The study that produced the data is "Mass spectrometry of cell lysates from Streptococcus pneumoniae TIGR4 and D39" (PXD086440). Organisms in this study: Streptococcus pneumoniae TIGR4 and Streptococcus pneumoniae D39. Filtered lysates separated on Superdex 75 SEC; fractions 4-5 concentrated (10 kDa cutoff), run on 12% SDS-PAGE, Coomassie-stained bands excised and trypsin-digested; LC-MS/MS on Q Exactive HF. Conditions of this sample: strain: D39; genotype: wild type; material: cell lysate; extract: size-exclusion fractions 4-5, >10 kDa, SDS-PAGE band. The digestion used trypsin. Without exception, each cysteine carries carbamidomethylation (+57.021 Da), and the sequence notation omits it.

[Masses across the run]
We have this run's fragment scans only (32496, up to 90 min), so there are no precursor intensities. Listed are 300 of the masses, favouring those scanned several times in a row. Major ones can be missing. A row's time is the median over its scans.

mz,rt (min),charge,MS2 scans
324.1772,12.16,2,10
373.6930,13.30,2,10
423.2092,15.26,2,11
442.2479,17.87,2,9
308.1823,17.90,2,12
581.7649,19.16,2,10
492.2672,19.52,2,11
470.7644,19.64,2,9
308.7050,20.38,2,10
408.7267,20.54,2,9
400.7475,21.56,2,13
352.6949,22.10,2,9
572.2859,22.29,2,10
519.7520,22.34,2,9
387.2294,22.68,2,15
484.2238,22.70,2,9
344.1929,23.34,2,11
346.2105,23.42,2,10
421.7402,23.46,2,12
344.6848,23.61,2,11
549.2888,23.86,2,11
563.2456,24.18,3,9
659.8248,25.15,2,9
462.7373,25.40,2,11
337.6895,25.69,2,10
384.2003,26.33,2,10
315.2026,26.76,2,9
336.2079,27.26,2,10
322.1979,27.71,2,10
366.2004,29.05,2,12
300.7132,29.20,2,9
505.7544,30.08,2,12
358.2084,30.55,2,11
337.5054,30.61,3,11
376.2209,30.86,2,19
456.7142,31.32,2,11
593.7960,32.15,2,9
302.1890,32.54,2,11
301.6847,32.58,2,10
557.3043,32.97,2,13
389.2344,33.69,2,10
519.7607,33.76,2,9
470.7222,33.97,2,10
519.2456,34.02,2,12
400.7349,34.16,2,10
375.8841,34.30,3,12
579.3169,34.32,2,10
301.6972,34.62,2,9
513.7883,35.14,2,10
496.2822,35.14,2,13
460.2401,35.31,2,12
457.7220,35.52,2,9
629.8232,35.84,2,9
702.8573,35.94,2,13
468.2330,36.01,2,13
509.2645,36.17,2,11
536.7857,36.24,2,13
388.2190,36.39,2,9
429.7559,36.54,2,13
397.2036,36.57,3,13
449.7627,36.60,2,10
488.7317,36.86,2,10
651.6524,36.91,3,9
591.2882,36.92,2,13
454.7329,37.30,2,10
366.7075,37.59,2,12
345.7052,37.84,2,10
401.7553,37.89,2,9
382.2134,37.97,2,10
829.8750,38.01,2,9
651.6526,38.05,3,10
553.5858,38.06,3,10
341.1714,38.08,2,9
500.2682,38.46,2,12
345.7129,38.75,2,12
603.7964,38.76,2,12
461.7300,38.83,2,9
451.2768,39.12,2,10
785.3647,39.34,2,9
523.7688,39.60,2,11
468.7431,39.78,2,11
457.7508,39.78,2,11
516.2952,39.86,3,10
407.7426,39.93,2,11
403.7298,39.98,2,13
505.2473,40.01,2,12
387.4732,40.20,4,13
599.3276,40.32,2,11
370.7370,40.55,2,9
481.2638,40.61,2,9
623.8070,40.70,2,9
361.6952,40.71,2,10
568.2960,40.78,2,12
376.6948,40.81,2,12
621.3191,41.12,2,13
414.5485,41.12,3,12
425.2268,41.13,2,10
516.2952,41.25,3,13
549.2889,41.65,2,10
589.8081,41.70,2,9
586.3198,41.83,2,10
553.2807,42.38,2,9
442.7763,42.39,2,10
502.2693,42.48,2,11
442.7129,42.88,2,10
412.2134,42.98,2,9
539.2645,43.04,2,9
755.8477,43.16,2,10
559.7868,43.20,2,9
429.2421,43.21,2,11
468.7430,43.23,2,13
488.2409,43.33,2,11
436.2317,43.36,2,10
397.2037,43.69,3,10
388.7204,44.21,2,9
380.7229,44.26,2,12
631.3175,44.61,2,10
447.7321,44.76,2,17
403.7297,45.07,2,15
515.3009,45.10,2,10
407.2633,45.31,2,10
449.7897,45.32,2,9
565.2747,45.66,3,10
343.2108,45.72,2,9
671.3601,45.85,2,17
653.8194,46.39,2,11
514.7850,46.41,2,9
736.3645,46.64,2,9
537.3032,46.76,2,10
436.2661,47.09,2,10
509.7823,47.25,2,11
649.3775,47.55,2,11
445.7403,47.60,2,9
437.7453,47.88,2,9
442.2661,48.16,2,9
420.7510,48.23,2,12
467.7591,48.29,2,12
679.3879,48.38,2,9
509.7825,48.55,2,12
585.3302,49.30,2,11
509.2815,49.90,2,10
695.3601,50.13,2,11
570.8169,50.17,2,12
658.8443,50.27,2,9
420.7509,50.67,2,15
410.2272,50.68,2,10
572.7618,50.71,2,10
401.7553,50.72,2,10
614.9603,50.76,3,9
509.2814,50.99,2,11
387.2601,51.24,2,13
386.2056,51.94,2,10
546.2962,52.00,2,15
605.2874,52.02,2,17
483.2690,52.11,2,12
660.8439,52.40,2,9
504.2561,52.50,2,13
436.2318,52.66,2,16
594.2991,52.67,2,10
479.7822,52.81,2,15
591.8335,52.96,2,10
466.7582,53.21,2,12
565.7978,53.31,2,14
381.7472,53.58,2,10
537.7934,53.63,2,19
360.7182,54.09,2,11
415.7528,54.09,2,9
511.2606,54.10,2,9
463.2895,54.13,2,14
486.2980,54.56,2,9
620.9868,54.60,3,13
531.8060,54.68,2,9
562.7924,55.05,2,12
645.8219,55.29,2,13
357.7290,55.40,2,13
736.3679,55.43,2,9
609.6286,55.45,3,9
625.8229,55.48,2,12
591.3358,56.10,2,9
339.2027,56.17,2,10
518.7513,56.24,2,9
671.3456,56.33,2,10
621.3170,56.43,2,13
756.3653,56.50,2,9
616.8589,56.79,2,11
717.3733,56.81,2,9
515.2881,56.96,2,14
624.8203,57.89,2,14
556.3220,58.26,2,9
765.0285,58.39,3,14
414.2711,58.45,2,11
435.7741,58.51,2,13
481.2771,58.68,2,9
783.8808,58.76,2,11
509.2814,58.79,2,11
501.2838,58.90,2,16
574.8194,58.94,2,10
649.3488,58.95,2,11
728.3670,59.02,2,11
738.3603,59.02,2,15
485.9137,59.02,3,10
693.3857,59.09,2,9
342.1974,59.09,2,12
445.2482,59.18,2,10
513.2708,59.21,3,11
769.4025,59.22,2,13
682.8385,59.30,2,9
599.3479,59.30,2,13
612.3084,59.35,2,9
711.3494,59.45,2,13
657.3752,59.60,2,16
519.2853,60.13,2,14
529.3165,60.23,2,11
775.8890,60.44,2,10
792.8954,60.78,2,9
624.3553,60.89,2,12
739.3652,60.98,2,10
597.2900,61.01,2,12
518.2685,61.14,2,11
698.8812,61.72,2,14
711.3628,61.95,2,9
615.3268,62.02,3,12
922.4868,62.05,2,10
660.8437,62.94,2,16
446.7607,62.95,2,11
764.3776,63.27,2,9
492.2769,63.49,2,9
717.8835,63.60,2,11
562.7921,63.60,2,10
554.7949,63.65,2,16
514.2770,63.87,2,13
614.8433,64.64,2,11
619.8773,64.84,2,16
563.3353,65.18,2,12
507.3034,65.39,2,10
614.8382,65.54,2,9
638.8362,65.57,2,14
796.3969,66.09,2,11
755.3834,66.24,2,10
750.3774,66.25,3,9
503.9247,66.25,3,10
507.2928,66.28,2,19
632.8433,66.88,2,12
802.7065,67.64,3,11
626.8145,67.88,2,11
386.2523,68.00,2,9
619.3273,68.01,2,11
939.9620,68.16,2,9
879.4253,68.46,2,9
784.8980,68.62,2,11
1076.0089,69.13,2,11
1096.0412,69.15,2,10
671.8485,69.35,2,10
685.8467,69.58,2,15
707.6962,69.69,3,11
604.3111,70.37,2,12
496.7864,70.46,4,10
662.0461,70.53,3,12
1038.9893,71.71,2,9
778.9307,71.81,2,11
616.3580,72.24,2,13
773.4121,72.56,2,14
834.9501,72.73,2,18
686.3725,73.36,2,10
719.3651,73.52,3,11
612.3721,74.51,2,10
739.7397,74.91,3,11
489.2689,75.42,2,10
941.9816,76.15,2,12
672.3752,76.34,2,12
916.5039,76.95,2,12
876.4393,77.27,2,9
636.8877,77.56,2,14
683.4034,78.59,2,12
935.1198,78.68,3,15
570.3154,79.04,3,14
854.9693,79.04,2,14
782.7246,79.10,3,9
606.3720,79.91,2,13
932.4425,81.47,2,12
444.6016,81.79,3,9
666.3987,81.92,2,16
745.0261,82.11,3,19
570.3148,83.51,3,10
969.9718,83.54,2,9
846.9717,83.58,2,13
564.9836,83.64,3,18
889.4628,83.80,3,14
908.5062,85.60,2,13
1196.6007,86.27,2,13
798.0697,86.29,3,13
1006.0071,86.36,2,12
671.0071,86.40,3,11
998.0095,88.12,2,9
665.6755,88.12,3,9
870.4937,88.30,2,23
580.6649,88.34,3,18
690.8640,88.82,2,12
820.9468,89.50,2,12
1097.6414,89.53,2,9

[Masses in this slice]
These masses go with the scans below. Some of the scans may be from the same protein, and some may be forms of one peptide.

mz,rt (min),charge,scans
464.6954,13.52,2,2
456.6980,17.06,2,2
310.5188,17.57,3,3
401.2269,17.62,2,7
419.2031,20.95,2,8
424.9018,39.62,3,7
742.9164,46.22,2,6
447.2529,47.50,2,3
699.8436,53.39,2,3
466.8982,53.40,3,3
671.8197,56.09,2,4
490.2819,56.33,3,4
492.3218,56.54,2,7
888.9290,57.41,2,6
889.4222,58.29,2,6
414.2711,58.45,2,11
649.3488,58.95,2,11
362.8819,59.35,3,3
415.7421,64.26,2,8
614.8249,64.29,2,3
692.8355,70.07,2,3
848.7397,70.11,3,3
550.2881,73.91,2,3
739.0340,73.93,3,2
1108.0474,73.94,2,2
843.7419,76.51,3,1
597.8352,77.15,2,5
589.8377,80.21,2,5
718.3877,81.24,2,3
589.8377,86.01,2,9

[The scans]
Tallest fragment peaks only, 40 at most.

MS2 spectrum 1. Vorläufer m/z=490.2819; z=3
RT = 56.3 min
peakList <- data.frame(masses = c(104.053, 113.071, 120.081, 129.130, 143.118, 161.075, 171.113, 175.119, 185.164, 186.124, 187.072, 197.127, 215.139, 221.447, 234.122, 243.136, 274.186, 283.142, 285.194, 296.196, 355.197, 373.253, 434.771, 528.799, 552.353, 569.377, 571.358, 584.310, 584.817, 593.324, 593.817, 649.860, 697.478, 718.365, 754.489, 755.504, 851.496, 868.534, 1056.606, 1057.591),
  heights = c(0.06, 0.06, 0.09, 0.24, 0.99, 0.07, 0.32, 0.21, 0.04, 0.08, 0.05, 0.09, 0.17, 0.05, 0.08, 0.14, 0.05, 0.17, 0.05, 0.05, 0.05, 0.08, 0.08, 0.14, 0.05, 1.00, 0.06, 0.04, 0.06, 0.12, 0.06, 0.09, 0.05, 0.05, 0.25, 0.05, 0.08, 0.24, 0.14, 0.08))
Sequences that fit:
1. AVLEGMNGKPVVVR - high
From: Phosphoenolpyruvate-protein phosphotransferase (ptsI, A0A0H2ZMY1)
Peak identities: 104.053 imm. M | 143.118 a2 | 171.113 b2 | 175.119 y1 | 186.124 GK internal | 187.072 EG internal | 197.127 PV internal | 215.139 LE-CO internal | 243.136 LE internal | 274.186 y2 | 285.194 y5++ | 296.196 PVV internal | 373.253 y3 | 434.771 y8++ | 528.799 y10++ | 552.353 y5-NH3 | 569.377 y5 | 584.310 y11-H2O++ | 584.817 y11-NH3++ | 593.324 y11++ | 649.860 y12++ | 697.478 y6 | 754.489 y7 | 851.496 y8-NH3 | 868.534 y8 | 1056.606 y10

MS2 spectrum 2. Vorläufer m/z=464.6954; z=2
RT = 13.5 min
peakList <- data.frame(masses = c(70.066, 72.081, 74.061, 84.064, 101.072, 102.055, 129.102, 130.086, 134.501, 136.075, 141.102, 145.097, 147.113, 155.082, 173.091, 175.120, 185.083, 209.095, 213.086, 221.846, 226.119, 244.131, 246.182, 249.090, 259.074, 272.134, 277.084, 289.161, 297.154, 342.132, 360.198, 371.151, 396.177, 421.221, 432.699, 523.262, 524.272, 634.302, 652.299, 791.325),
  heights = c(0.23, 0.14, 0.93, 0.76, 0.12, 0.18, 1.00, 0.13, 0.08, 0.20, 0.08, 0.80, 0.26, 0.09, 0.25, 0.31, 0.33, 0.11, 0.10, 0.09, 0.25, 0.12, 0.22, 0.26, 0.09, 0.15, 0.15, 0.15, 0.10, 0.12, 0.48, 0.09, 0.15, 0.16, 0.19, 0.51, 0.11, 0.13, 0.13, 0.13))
Sequences that fit:
1. M(+15.99)EEYANR - high
From: Phosphoenolpyruvate-protein phosphotransferase (ptsI, A0A0H2ZMY1)
Peak identities: 102.055 imm. E | 136.075 imm. Y | 175.120 y1 | 213.086 b2-CH4SO | 249.090 a2 | 259.074 b2-H2O | 272.134 y2-NH3 | 277.084 b2 | 289.161 y2 | 342.132 b3-CH4SO | 360.198 y3 | 432.699 precursor-CH4SO++ | 523.262 y4 | 652.299 y5

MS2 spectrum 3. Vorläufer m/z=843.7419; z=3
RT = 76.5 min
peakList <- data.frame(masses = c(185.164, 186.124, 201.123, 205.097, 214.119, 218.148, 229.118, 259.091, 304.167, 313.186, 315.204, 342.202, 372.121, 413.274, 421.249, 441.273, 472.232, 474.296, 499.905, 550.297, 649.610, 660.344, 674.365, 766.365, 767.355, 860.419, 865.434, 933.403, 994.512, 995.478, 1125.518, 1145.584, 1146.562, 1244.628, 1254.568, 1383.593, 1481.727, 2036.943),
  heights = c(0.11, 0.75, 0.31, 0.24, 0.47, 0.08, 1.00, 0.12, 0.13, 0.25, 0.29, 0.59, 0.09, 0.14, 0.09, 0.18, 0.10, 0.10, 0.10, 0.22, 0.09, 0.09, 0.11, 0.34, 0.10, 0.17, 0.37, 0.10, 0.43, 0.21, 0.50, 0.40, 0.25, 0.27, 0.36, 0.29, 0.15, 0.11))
Sequences that fit:
1. NVVEWGIANPHEAVM(+15.99)MASFNPAK via the M+1 peak - low
From: N-acetylglucosamine-6-phosphate deacetylase (nagA, A0A0H2ZNU1), if the peptide is right
Peak identities: 186.124 a2 | 201.123 y2-NH3 | 214.119 b2 | 218.148 y2 | 313.186 b3 | 315.204 y3 | 865.434 y8 | 1481.727 y14-CH4SO

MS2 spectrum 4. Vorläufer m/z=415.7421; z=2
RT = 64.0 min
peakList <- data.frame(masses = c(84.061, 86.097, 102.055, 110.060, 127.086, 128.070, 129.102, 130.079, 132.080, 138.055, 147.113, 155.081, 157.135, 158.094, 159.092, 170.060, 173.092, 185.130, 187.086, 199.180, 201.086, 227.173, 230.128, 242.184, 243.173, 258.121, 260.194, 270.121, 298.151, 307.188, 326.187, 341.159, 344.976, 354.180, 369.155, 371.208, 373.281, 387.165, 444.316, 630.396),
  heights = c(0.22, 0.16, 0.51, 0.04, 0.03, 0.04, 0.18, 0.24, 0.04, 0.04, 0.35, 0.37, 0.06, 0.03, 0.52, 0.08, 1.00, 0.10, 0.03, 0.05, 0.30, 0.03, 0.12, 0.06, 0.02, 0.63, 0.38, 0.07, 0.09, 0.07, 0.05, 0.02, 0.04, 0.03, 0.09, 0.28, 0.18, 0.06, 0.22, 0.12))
Sequences that fit:
1. AEWALLK - high
From: Phosphoenolpyruvate-protein phosphotransferase (ptsI, A0A0H2ZMY1)
Peak identities: 86.097 imm. L/I | 102.055 imm. E | 129.102 y1-H2O | 147.113 y1 | 157.135 AL-CO internal | 159.092 imm. W | 173.092 a2 | 185.130 AL internal | 199.180 LL-CO internal | 201.086 b2 | 227.173 LL internal | 230.128 WA-CO internal | 242.184 y2-H2O | 243.173 y2-NH3 | 258.121 WA internal | 260.194 y2 | 307.188 y5-NH3++ | 369.155 b3-H2O | 371.208 WAL internal | 373.281 y3 | 387.165 b3 | 444.316 y4 | 630.396 y5

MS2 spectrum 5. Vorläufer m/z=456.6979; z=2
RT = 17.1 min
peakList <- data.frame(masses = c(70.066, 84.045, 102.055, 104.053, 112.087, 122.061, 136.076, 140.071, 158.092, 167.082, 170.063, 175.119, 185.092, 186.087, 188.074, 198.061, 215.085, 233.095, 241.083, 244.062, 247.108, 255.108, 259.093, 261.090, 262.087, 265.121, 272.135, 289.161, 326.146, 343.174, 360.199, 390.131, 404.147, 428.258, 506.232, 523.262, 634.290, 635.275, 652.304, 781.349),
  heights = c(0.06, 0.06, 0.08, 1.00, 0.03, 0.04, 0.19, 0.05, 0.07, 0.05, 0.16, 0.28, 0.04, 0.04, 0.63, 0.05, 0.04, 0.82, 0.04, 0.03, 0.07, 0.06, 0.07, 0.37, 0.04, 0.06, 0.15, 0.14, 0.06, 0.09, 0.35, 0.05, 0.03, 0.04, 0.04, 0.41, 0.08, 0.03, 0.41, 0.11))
Compared with scan 2, the neutral mass is about 16.00 Da lighter. Shared peaks include that scan's y1, y2, y3, y4 and y5. Moved by the same mass: scan 2's b2 to 261.090.
Sequences that fit:
1. MEEYANR - high
From: Phosphoenolpyruvate-protein phosphotransferase (ptsI, A0A0H2ZMY1)
Peak identities: 84.045 imm. E-H2O | 102.055 imm. E | 104.053 imm. M | 112.087 imm. R-NH3 | 136.076 imm. Y | 158.092 y1-NH3 | 175.119 y1 | 186.087 AN internal | 233.095 a2 | 241.083 EE-H2O internal | 259.093 EE internal | 261.090 b2 | 272.135 y2-NH3 | 289.161 y2 | 343.174 y3-NH3 | 360.199 y3 | 390.131 b3 | 506.232 y4-NH3 | 523.262 y4 | 634.290 y5-H2O | 635.275 y5-NH3 | 652.304 y5 | 781.349 y6

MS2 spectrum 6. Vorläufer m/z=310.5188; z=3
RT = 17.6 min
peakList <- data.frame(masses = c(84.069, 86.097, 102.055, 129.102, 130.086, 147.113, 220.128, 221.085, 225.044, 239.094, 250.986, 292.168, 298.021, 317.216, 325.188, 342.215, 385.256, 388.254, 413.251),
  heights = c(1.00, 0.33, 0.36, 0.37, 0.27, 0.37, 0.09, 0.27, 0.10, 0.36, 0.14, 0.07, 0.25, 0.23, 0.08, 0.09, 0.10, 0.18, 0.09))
Sequences that fit:
1. KVNAEAGLK - high
From: Phosphoenolpyruvate-protein phosphotransferase (ptsI, A0A0H2ZMY1)
Peak identities: 86.097 imm. L/I | 102.055 imm. E | 129.102 y1-H2O | 130.086 y1-NH3 | 147.113 y1 | 317.216 y3 | 325.188 b3-NH3 | 342.215 b3 | 385.256 a4 | 388.254 y4 | 413.251 b4

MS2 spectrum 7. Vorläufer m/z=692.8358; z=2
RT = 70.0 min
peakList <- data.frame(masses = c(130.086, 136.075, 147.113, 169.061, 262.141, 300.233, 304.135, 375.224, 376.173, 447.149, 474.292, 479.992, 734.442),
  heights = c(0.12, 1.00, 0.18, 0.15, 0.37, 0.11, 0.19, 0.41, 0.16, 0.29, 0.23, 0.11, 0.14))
Sequences that fit:
1. EGYDADFIVLDK - fairly high
From: N-acetylglucosamine-6-phosphate deacetylase (nagA, A0A0H2ZNU1)
Peak identities: 130.086 y1-NH3 | 136.075 imm. Y | 147.113 y1 | 169.061 b2-H2O | 262.141 y2 | 375.224 y3 | 447.149 b4-H2O | 474.292 y4 | 734.442 y6

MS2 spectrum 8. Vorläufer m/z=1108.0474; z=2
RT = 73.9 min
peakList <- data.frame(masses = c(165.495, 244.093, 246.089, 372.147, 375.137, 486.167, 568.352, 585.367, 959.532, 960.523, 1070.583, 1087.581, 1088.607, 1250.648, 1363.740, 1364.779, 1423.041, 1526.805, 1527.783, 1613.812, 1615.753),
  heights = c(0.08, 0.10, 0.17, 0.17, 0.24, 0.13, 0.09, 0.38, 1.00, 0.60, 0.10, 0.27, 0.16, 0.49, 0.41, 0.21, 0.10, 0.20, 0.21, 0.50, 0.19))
Sequences that fit:
1. MNEQVSYLYQPYNPSILR - high
From: Phosphoenolpyruvate-protein phosphotransferase (ptsI, A0A0H2ZMY1)
Peak identities: 244.093 NE internal | 246.089 b2 | 372.147 NEQ internal | 375.137 b3 | 486.167 b4-NH3 | 568.352 y5-NH3 | 585.367 y5 | 959.532 y8 | 1070.583 y9-NH3 | 1087.581 y9 | 1250.648 y10 | 1363.740 y11 | 1526.805 y12 | 1613.812 y13

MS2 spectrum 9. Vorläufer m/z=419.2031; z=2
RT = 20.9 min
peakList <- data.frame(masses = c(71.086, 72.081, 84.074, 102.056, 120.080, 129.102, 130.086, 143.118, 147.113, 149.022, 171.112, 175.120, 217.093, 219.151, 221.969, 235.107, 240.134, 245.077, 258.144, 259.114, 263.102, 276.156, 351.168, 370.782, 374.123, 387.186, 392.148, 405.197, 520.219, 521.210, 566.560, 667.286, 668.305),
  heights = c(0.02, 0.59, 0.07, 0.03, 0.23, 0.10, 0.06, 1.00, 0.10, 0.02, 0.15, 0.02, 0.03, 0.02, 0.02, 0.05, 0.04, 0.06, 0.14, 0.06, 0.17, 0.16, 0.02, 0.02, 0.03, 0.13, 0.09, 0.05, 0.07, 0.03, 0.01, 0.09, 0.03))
Sequences that fit:
1. AVFDEEK - high
From: Phosphoenolpyruvate-protein phosphotransferase (ptsI, A0A0H2ZMY1)
Peak identities: 72.081 imm. V | 102.056 imm. E | 120.080 imm. F | 129.102 y1-H2O | 130.086 y1-NH3 | 143.118 a2 | 147.113 y1 | 171.112 b2 | 235.107 FD-CO internal | 245.077 DE internal | 258.144 y2-H2O | 263.102 FD internal | 276.156 y2 | 387.186 y3-H2O | 405.197 y3 | 520.219 y4 | 667.286 y5

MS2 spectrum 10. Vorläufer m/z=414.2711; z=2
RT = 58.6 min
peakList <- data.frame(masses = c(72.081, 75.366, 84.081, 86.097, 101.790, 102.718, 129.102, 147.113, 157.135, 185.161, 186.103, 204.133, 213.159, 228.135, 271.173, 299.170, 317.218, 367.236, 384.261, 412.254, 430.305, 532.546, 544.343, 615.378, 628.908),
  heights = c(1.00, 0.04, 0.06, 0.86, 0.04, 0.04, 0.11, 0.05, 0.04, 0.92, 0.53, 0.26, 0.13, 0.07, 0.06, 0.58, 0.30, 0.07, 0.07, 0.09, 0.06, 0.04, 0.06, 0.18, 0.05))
Sequences that fit:
1. VLANLLGK - high
From: Phosphoenolpyruvate-protein phosphotransferase (ptsI, A0A0H2ZMY1)
Peak identities: 72.081 imm. V | 84.081 imm. K-NH3 | 86.097 imm. L/I | 129.102 y1-H2O | 147.113 y1 | 204.133 y2 | 213.159 b2 | 228.135 NL internal | 299.170 LAN internal | 317.218 y3 | 412.254 LANL internal | 430.305 y4 | 544.343 y5 | 615.378 y6

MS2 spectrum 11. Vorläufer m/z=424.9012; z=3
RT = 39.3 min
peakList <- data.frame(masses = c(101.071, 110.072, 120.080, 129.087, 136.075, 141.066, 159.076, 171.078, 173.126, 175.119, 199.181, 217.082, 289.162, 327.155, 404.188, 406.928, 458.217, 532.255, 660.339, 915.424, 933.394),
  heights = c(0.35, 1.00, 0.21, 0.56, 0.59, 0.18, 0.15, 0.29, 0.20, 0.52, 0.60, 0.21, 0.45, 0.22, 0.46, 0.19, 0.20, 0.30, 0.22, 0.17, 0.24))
Sequences that fit: no peptide assigned

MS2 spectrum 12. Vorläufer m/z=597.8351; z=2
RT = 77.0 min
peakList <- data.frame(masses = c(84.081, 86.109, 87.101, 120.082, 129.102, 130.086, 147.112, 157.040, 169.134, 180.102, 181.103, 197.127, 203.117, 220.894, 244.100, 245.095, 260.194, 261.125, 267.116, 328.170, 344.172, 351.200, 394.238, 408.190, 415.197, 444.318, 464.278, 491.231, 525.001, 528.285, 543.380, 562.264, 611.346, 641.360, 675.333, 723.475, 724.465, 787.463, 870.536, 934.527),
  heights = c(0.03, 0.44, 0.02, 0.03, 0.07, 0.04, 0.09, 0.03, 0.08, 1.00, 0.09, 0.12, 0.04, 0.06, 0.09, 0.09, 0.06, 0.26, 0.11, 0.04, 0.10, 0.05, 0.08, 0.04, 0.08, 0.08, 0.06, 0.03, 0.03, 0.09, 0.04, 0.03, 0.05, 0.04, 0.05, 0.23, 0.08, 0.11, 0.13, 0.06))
Sequences that fit:
1. IM(+15.99)FPM(+15.99)VALLK - high
From: Phosphoenolpyruvate-protein phosphotransferase (ptsI, A0A0H2ZMY1)
Peak identities: 84.081 imm. K-NH3 | 120.082 imm. F | 129.102 y1-H2O | 130.086 y1-NH3 | 147.112 y1 | 197.127 b2-CH4SO | 260.194 y2 | 261.125 b2 | 394.238 y7++ | 408.190 b3 | 415.197 PM(+15.99)VA internal | 444.318 y4 | 491.231 FPM(+15.99)V internal | 543.380 y5 | 641.360 PM(+15.99)VALL internal | 787.463 y7 | 870.536 y8-CH4SO | 934.527 y8

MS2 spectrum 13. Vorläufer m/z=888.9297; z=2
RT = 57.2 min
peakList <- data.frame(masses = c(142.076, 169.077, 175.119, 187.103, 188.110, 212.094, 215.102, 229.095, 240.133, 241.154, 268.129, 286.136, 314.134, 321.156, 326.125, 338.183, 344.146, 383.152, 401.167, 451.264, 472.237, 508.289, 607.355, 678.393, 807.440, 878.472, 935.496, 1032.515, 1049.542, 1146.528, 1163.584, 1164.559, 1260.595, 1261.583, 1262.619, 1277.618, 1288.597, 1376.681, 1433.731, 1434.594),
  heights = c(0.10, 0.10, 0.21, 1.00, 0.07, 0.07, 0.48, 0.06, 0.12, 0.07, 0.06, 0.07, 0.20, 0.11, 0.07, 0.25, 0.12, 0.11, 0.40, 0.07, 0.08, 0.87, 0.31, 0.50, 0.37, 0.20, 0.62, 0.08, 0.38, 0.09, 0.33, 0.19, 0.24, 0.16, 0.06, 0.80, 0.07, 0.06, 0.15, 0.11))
Sequences that fit:
1. DVEGVNNNGAEAVGLYR - high
From: Phosphoenolpyruvate-protein phosphotransferase (ptsI, A0A0H2ZMY1)
Peak identities: 175.119 y1 | 215.102 b2 | 229.095 NN internal | 321.156 y2-NH3 | 338.183 y2 | 344.146 b3 | 383.152 b4-H2O | 401.167 b4 | 451.264 y3 | 508.289 y4 | 607.355 y5 | 678.393 y6 | 807.440 y7 | 878.472 y8 | 935.496 y9 | 1032.515 y10-NH3 | 1049.542 y10 | 1163.584 y11 | 1260.595 y12-NH3 | 1277.618 y12 | 1376.681 y13 | 1433.731 y14

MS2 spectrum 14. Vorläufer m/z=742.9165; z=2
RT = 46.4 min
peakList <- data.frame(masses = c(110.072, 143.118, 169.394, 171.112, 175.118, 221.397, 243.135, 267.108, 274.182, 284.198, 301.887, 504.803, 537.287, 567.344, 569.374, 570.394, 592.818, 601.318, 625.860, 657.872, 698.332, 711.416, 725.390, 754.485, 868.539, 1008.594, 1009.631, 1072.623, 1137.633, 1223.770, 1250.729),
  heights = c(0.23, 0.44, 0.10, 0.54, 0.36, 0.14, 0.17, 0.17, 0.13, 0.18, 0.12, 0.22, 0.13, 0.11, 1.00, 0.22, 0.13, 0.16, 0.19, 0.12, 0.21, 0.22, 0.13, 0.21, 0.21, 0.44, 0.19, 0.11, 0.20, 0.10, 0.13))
Against scan 1, this peptide measures about 15.99 Da heavier. Recurring here: scan 1's b2, y1, y2, y5, y7 and y8. Shifted by that mass, divided by the ion's charge: scan 1's y11++ to 601.318, y12++ to 657.872.
Sequences that fit:
1. AVLEGM(+15.99)NGKPVVVR - high
From: Phosphoenolpyruvate-protein phosphotransferase (ptsI, A0A0H2ZMY1)
Peak identities: 143.118 a2 | 171.112 b2 | 175.118 y1 | 274.182 y2 | 284.198 b3 | 569.374 y5 | 592.818 y11-NH3++ | 601.318 y11++ | 625.860 y12-CH4SO++ | 657.872 y12++ | 754.485 y7 | 868.539 y8 | 1008.594 y10-CH4SO | 1137.633 y11-CH4SO

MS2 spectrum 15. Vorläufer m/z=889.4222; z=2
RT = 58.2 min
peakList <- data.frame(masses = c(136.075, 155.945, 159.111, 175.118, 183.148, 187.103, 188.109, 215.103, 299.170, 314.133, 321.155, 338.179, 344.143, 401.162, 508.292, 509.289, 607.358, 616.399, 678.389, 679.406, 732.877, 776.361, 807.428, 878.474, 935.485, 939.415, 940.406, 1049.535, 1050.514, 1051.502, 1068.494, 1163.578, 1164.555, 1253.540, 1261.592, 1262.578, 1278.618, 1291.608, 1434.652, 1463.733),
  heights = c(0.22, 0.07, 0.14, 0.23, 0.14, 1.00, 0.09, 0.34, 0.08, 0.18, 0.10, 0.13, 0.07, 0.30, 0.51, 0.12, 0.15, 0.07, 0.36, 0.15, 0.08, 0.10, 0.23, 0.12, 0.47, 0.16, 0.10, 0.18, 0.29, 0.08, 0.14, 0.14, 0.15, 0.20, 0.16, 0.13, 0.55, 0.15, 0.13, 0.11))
Relative to scan 13, the neutral mass is about 0.98 Da heavier. The peaks in common include that scan's y1, y2, y4, y5, y6, y7, y8 and y9. Shifted by that mass: that scan's y10 to 1050.514, y11 to 1164.555, y12 to 1278.618.
Sequences that fit:
1. DVEGVNNN(+0.98)GAEAVGLYR - fairly high
From: Phosphoenolpyruvate-protein phosphotransferase (ptsI, A0A0H2ZMY1)
Peak identities: 136.075 imm. Y | 175.118 y1 | 187.103 a2 | 188.109 a2 isotope | 215.103 b2 | 321.155 y2-NH3 | 338.179 y2 | 344.143 b3 | 401.162 b4 | 508.292 y4 | 607.358 y5 | 678.389 y6 | 807.428 y7 | 878.474 y8 | 935.485 y9 | 1050.514 y10 | 1164.555 y11 | 1253.540 b13-NH3 | 1261.592 y12-NH3 | 1278.618 y12

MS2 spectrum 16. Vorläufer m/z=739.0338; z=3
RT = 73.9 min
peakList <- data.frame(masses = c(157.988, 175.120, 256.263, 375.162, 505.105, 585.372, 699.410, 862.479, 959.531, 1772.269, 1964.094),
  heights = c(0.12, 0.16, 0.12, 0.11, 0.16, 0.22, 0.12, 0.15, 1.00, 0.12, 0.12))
Sequences that fit:
1. MNEQVSYLYQPYNPSILR - fairly high
From: Phosphoenolpyruvate-protein phosphotransferase (ptsI, A0A0H2ZMY1)
Peak identities: 175.120 y1 | 585.372 y5 | 699.410 y6 | 862.479 y7 | 959.531 y8

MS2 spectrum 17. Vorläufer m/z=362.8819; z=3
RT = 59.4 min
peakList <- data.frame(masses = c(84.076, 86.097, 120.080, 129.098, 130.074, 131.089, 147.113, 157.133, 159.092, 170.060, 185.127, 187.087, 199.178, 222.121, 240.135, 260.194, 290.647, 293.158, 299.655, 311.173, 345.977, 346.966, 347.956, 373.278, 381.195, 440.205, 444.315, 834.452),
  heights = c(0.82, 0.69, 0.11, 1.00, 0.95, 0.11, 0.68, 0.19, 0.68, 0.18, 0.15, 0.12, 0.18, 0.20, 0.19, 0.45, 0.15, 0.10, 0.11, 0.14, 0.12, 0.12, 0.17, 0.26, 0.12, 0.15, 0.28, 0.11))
Relative to scan 4, the neutral mass is about 256.15 Da heavier. Recurring here: that scan's y1, y2, y3 and y4.
Sequences that fit:
1. QKAEWALLK - high
From: Phosphoenolpyruvate-protein phosphotransferase (ptsI, A0A0H2ZMY1)
Peak identities: 86.097 imm. L/I | 120.080 b2-H2O++ | 147.113 y1 | 157.133 AL-CO internal | 159.092 imm. W | 185.127 AL internal | 240.135 b2-NH3 | 260.194 y2 | 311.173 b3-NH3 | 373.278 y3 | 444.315 y4

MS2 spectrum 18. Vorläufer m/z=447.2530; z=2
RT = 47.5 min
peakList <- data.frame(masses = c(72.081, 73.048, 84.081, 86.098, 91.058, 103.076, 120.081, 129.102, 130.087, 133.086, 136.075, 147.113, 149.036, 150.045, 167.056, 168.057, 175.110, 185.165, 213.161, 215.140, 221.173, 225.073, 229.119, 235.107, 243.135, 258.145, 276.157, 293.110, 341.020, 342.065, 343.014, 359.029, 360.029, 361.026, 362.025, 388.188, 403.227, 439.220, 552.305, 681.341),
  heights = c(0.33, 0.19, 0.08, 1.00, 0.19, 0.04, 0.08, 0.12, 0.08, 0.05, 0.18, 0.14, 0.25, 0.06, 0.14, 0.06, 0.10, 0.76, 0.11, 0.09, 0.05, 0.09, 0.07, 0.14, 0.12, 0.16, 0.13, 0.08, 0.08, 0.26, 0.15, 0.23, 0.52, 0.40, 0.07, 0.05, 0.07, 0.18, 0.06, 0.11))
Sequences that fit:
1. LVELYEK - high
From: Signal recognition particle receptor FtsY (ftsY, A0A0H2ZPS0)
Peak identities: 72.081 imm. V | 84.081 imm. K-NH3 | 86.098 imm. L/I | 129.102 y1-H2O | 130.087 y1-NH3 | 136.075 imm. Y | 147.113 y1 | 185.165 a2 | 213.161 b2 | 215.140 EL-CO internal | 229.119 VE internal | 243.135 EL internal | 258.145 y2-H2O | 276.157 y2 | 439.220 y3 | 552.305 y4 | 681.341 y5

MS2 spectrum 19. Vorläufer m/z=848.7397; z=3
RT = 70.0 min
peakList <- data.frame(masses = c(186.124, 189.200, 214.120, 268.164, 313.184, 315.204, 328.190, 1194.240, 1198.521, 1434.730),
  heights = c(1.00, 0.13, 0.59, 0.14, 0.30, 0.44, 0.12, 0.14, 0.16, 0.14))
Sequences that fit:
1. NVVEWGIANPHEAVM(+15.99)M(+15.99)ASFNPAK - low
From: N-acetylglucosamine-6-phosphate deacetylase (nagA, A0A0H2ZNU1), if the peptide is right
Peak identities: 186.124 a2 | 214.120 b2 | 313.184 b3 | 315.204 y3 | 328.190 VVE internal

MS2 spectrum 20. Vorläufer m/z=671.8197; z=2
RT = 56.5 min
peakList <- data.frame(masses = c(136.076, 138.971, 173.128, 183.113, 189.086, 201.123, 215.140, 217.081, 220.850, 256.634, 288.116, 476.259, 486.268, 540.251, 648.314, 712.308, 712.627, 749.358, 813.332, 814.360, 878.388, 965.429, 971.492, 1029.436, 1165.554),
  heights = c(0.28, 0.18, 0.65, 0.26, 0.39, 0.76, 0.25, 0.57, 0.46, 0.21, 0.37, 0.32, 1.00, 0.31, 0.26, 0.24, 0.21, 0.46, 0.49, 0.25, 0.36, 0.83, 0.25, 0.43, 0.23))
Sequences that fit:
1. ISISETGDAM(+15.99)FR - fairly high
From: Phosphoenolpyruvate-protein phosphotransferase (ptsI, A0A0H2ZMY1)
Peak identities: 173.128 a2 | 183.113 b2-H2O | 201.123 b2 | 288.116 ETG internal | 476.259 y4-CH4SO | 540.251 y4 | 648.314 y6-CH4SO | 712.308 y6 | 749.358 y7-CH4SO | 965.429 y9-CH4SO | 1029.436 y9 | 1165.554 y11-CH4SO

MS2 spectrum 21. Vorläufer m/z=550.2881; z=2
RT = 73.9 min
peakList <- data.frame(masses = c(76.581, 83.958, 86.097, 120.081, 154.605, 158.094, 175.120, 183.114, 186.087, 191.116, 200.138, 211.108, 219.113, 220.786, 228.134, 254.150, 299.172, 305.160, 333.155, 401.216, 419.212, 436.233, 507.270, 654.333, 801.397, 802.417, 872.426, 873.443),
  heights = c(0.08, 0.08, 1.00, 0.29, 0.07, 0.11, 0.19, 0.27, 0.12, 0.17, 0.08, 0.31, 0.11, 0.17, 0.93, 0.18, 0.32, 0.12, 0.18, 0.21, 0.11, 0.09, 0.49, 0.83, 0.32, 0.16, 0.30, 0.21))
Sequences that fit:
1. LNAFFANFR - high
From: Signal recognition particle receptor FtsY (ftsY, A0A0H2ZPS0)
Peak identities: 86.097 imm. L/I | 120.081 imm. F | 158.094 y1-NH3 | 175.120 y1 | 186.087 NA internal | 191.116 AF-CO internal | 200.138 a2 | 211.108 b2-NH3 | 219.113 AF internal | 228.134 b2 | 299.172 b3 | 305.160 y2-NH3 | 333.155 NAF internal | 419.212 y3-NH3 | 436.233 y3 | 507.270 y4 | 654.333 y5 | 801.397 y6 | 872.426 y7

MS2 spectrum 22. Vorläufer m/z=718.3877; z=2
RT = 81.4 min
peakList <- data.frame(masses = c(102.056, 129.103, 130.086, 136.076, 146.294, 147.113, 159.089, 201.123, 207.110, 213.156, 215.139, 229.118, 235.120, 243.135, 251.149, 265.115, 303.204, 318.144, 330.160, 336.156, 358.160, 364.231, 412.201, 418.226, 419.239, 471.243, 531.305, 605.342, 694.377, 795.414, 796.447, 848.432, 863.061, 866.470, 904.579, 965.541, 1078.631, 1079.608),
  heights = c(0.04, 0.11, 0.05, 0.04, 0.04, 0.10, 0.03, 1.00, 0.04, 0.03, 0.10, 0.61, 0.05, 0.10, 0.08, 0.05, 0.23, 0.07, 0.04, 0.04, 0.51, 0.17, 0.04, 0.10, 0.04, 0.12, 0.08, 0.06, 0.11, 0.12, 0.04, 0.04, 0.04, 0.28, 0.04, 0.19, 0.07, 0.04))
Sequences that fit:
1. DLELVATYLDGVK - high
From: N-acetylglucosamine-6-phosphate deacetylase (nagA, A0A0H2ZNU1)
Peak identities: 102.056 imm. E | 129.103 y1-H2O | 130.086 y1-NH3 | 136.076 imm. Y | 147.113 y1 | 201.123 a2 | 215.139 LE-CO internal | 229.118 b2 | 243.135 LE internal | 303.204 y3 | 318.144 ATY-H2O internal | 330.160 a3 | 336.156 ATY internal | 358.160 b3 | 418.226 y4 | 471.243 b4 | 531.305 y5 | 694.377 y6 | 795.414 y7 | 866.470 y8 | 965.541 y9 | 1078.631 y10

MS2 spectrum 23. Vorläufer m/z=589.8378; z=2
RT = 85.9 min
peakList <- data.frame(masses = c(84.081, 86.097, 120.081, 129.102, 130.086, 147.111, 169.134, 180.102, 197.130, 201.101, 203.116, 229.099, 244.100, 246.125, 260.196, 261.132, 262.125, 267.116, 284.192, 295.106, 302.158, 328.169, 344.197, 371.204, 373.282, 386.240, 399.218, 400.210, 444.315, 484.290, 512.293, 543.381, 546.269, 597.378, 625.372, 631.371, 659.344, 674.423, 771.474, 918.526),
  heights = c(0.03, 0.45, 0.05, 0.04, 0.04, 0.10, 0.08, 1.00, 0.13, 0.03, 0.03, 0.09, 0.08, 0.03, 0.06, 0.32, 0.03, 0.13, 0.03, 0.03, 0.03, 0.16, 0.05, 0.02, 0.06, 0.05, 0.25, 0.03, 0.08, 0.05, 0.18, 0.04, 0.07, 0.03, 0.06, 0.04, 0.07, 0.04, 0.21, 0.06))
Relative to scan 12, this peptide measures about 15.99 Da lighter. Shared peaks include that scan's y1, y2, y4 and y5. Moved by the same mass, divided by the ion's charge: that scan's y7 to 771.474, y7++ to 386.240.
Sequences that fit:
1. IM(+15.99)FPMVALLK - high
From: Phosphoenolpyruvate-protein phosphotransferase (ptsI, A0A0H2ZMY1)
Peak identities: 84.081 imm. K-NH3 | 86.097 imm. L/I | 120.081 imm. F | 129.102 y1-H2O | 130.086 y1-NH3 | 147.111 y1 | 260.196 y2 | 328.169 PMV internal | 344.197 b3-CH4SO | 373.282 y3 | 386.240 y7++ | 444.315 y4 | 543.381 y5 | 625.372 PMVALL internal | 674.423 y6 | 771.474 y7

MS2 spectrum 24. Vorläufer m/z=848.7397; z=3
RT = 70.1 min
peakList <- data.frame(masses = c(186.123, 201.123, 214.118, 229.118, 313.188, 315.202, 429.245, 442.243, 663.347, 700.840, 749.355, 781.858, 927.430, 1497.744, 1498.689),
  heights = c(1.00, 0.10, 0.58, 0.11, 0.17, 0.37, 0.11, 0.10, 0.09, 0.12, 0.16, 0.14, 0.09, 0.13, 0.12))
Sequences that fit:
1. NVVEWGIANPHEAVM(+15.99)M(+15.99)ASFNPAK - low
From: N-acetylglucosamine-6-phosphate deacetylase (nagA, A0A0H2ZNU1), if the peptide is right
Peak identities: 186.123 a2 | 201.123 y2-NH3 | 214.118 b2 | 229.118 VE internal | 313.188 b3 | 315.202 y3 | 429.245 y4 | 663.347 y6 | 700.840 b13-NH3++

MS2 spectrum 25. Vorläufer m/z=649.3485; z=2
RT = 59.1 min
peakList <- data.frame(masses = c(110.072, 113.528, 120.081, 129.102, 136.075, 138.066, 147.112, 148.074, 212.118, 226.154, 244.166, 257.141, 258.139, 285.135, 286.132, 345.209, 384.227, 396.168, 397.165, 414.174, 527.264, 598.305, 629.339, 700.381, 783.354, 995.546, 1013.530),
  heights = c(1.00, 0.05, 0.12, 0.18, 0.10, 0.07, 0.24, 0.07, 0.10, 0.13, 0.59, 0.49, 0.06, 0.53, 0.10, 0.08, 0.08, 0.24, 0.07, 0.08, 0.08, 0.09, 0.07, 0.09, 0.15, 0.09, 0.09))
Sequences that fit:
1. HFELAANIGTPK - high
From: Phosphoenolpyruvate-protein phosphotransferase (ptsI, A0A0H2ZMY1)
Peak identities: 110.072 imm. H | 120.081 imm. F | 129.102 y1-H2O | 147.112 y1 | 226.154 y2-H2O | 244.166 y2 | 257.141 a2 | 285.135 b2 | 345.209 y3 | 384.227 y4-H2O | 396.168 b3-H2O | 414.174 b3 | 527.264 b4 | 598.305 b5 | 995.546 y10-H2O

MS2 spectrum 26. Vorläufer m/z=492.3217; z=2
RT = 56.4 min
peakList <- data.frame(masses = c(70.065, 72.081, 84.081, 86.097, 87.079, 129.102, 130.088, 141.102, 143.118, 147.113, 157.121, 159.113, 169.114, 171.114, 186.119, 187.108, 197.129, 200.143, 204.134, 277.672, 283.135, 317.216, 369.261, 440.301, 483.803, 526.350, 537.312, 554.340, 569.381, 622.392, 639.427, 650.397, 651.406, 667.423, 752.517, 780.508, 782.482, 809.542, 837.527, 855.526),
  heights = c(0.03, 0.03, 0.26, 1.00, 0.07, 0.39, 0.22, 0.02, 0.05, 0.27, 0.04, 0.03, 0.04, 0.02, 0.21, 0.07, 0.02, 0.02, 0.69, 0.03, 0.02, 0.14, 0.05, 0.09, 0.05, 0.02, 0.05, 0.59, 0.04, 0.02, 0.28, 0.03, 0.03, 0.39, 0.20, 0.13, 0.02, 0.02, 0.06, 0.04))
Against scan 10, this peptide measures about 156.10 Da heavier. Shared peaks include scan 10's y1, y2 and y3. Moved by the same mass: scan 10's b2 to 369.261 (b3 here).
Sequences that fit:
1. RVLANLLGK - high
From: Phosphoenolpyruvate-protein phosphotransferase (ptsI, A0A0H2ZMY1)
Peak identities: 72.081 imm. V | 84.081 imm. K-NH3 | 86.097 imm. L/I | 129.102 y1-H2O | 130.088 y1-NH3 | 143.118 LG-CO internal | 147.113 y1 | 171.114 LG internal | 187.108 y2-NH3 | 204.134 y2 | 277.672 b5++ | 317.216 y3 | 369.261 b3 | 440.301 b4 | 483.803 precursor-NH3++ | 537.312 b5-NH3 | 554.340 b5 | 639.427 a6 | 650.397 b6-NH3 | 667.423 b6 | 752.517 a7 | 780.508 b7 | 837.527 b8

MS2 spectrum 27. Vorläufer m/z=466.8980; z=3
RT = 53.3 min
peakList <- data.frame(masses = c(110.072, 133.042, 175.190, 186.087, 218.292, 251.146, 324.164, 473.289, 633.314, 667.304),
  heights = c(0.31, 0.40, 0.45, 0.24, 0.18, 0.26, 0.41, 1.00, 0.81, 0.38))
Sequences that fit:
1. SVHIDDVCGQIR - fairly high
From: N-acetylglucosamine-6-phosphate deacetylase (nagA, A0A0H2ZNU1)
Peak identities: 110.072 imm. H | 133.042 imm. C(cam) | 186.087 GQ internal | 324.164 b3 | 473.289 y4 | 633.314 y5 | 667.304 b6

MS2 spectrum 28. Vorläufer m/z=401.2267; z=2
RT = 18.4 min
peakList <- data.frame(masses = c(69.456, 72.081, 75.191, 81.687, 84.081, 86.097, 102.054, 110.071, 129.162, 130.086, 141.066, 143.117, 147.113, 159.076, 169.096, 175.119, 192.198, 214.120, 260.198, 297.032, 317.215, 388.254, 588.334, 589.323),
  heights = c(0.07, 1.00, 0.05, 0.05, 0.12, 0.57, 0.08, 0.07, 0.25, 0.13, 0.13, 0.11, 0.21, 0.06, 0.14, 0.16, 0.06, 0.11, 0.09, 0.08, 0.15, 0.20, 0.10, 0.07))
Compared with scan 6, the neutral mass is about 128.10 Da lighter. Shared peaks include that scan's y1, y3 and y4. Moved by the same mass: scan 6's b3 to 214.120 (b2 here).
Sequences that fit:
1. VNAEAGLK - high
From: Phosphoenolpyruvate-protein phosphotransferase (ptsI, A0A0H2ZMY1)
Peak identities: 72.081 imm. V | 84.081 imm. K-NH3 | 86.097 imm. L/I | 102.054 imm. E | 130.086 y1-NH3 | 147.113 y1 | 214.120 b2 | 260.198 y2 | 317.215 y3 | 388.254 y4 | 588.334 y6

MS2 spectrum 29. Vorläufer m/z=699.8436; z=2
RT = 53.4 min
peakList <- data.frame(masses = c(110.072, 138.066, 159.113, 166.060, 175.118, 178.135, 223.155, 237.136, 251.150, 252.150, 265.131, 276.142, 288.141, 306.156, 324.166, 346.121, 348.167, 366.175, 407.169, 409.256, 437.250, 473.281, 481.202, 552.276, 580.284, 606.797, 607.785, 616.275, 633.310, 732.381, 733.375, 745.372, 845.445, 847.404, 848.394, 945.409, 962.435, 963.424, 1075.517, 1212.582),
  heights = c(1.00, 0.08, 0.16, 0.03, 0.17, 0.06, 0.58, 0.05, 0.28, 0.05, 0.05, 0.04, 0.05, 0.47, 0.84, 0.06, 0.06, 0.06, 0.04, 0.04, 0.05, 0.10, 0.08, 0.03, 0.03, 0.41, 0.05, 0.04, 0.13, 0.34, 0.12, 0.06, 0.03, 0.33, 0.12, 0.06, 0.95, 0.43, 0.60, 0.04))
The same neutral mass as scan 27, in a different charge state and at about the same time. The peaks in common include scan 27's b3, y4 and y5.
Sequences that fit:
1. SVHIDDVCGQIR - high
From: N-acetylglucosamine-6-phosphate deacetylase (nagA, A0A0H2ZNU1)
Peak identities: 110.072 imm. H | 159.113 a2 | 175.118 y1 | 223.155 HI-CO internal | 237.136 VH internal | 251.150 HI internal | 306.156 b3-H2O | 324.166 b3 | 366.175 HID internal | 409.256 a4 | 437.250 b4 | 473.281 y4 | 481.202 HIDD internal | 552.276 b5 | 606.797 y10++ | 633.310 y5 | 732.381 y6 | 847.404 y7 | 945.409 y8-NH3 | 962.435 y8 | 1075.517 y9 | 1212.582 y10

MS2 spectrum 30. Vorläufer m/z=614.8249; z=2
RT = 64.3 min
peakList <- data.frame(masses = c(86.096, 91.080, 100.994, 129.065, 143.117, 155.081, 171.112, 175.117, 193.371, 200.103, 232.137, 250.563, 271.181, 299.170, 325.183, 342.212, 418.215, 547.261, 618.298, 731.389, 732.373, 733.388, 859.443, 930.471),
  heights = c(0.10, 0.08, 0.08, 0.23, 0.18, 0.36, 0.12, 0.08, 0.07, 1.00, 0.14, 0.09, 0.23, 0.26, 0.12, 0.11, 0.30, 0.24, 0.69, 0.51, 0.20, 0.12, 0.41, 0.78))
Sequences that fit:
1. AGAVAQLAEWGR - high
From: Signal recognition particle receptor FtsY (ftsY, A0A0H2ZPS0)
Peak identities: 86.096 imm. L/I | 129.065 b2 | 143.117 AV-CO internal | 171.112 AV internal | 175.117 y1 | 200.103 b3 | 232.137 y2 | 299.170 b4 | 418.215 y3 | 547.261 y4 | 618.298 y5 | 731.389 y6 | 859.443 y7 | 930.471 y8

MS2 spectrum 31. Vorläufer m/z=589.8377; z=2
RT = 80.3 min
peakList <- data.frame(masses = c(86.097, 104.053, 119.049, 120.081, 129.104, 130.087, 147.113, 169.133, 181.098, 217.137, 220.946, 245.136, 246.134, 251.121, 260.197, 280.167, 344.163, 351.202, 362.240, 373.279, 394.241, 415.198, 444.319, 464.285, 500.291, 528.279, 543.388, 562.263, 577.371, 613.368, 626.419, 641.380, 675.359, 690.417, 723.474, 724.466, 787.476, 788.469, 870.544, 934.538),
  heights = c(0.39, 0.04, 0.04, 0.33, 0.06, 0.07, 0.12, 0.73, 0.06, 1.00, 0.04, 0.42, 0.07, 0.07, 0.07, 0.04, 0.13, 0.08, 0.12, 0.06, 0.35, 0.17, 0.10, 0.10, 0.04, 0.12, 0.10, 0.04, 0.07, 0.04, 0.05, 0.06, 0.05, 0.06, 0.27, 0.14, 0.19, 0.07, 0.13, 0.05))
Same precursor as scan 23, but 6 min earlier. A modification may sit on another residue here, which would move the fragments between the two sites. The peaks in common include scan 23's y1, y2, y3, y4 and y5.
Sequences that fit:
1. IMFPM(+15.99)VALLK - high
From: Phosphoenolpyruvate-protein phosphotransferase (ptsI, A0A0H2ZMY1)
Peak identities: 86.097 imm. L/I | 104.053 imm. M | 120.081 imm. F | 129.104 y1-H2O | 130.087 y1-NH3 | 147.113 y1 | 217.137 a2 | 260.197 y2 | 344.163 PM(+15.99)V internal | 362.240 y7-CH4SO++ | 373.279 y3 | 394.241 y7++ | 444.319 y4 | 543.388 y5 | 690.417 y6 | 723.474 y7-CH4SO | 787.476 y7 | 870.544 y8-CH4SO | 934.538 y8

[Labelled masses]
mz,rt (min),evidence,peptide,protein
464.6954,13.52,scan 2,M(+15.99)EEYANR,ptsI
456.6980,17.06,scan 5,MEEYANR,ptsI
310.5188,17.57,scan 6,KVNAEAGLK,ptsI
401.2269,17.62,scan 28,VNAEAGLK,ptsI
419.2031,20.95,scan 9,AVFDEEK,ptsI
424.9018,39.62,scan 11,unknown,-
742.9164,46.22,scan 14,AVLEGM(+15.99)NGKPVVVR,ptsI
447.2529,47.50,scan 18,LVELYEK,ftsY
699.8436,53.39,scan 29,SVHIDDVCGQIR,nagA
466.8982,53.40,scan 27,SVHIDDVCGQIR,nagA
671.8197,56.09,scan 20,ISISETGDAM(+15.99)FR,ptsI
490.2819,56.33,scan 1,AVLEGMNGKPVVVR,ptsI
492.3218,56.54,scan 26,RVLANLLGK,ptsI
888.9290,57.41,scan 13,DVEGVNNNGAEAVGLYR,ptsI
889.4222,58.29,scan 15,DVEGVNNN(+0.98)GAEAVGLYR,ptsI
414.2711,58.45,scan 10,VLANLLGK,ptsI
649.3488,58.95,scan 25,HFELAANIGTPK,ptsI
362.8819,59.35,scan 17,QKAEWALLK,ptsI
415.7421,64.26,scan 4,AEWALLK,ptsI
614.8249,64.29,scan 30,AGAVAQLAEWGR,ftsY
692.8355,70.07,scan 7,EGYDADFIVLDK,nagA
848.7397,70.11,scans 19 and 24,NVVEWGIANPHEAVM(+15.99)M(+15.99)ASFNPAK (uncertain),"nagA, if the peptide is right"
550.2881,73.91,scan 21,LNAFFANFR,ftsY
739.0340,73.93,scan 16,MNEQVSYLYQPYNPSILR,ptsI
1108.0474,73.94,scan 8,MNEQVSYLYQPYNPSILR,ptsI
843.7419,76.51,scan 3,NVVEWGIANPHEAVM(+15.99)MASFNPAK via the M+1 peak (uncertain),"nagA, if the peptide is right"
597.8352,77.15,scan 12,IM(+15.99)FPM(+15.99)VALLK,ptsI
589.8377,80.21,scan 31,IMFPM(+15.99)VALLK,ptsI
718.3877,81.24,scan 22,DLELVATYLDGVK,nagA
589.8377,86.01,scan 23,IM(+15.99)FPMVALLK,ptsI

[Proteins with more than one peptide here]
- Scans 1, 2, 4, 5, 6, 8, 9, 10, 12, 13, 14, 15, 16, 17, 20, 23, 25, 26, 28 and 31: 14 peptides of Phosphoenolpyruvate-protein phosphotransferase (ptsI, A0A0H2ZMY1). These scans cover residues 98-106, 138-146, 251-259, 270-298, 321-334, 364-375, 392-401, 408-414, 470-487 and 549-555 of its 577 residues.
- Scans 7, 22, 27 and 29: 3 peptides of N-acetylglucosamine-6-phosphate deacetylase (nagA, A0A0H2ZNU1). These scans cover residues 343-379 of its 383 residues. Scans 3, 19 and 24 may belong here too.
- Scans 18, 21 and 30: 3 peptides of Signal recognition particle receptor FtsY (ftsY, A0A0H2ZPS0). These scans cover residues 139-147, 201-207 and 262-273 of its 425 residues.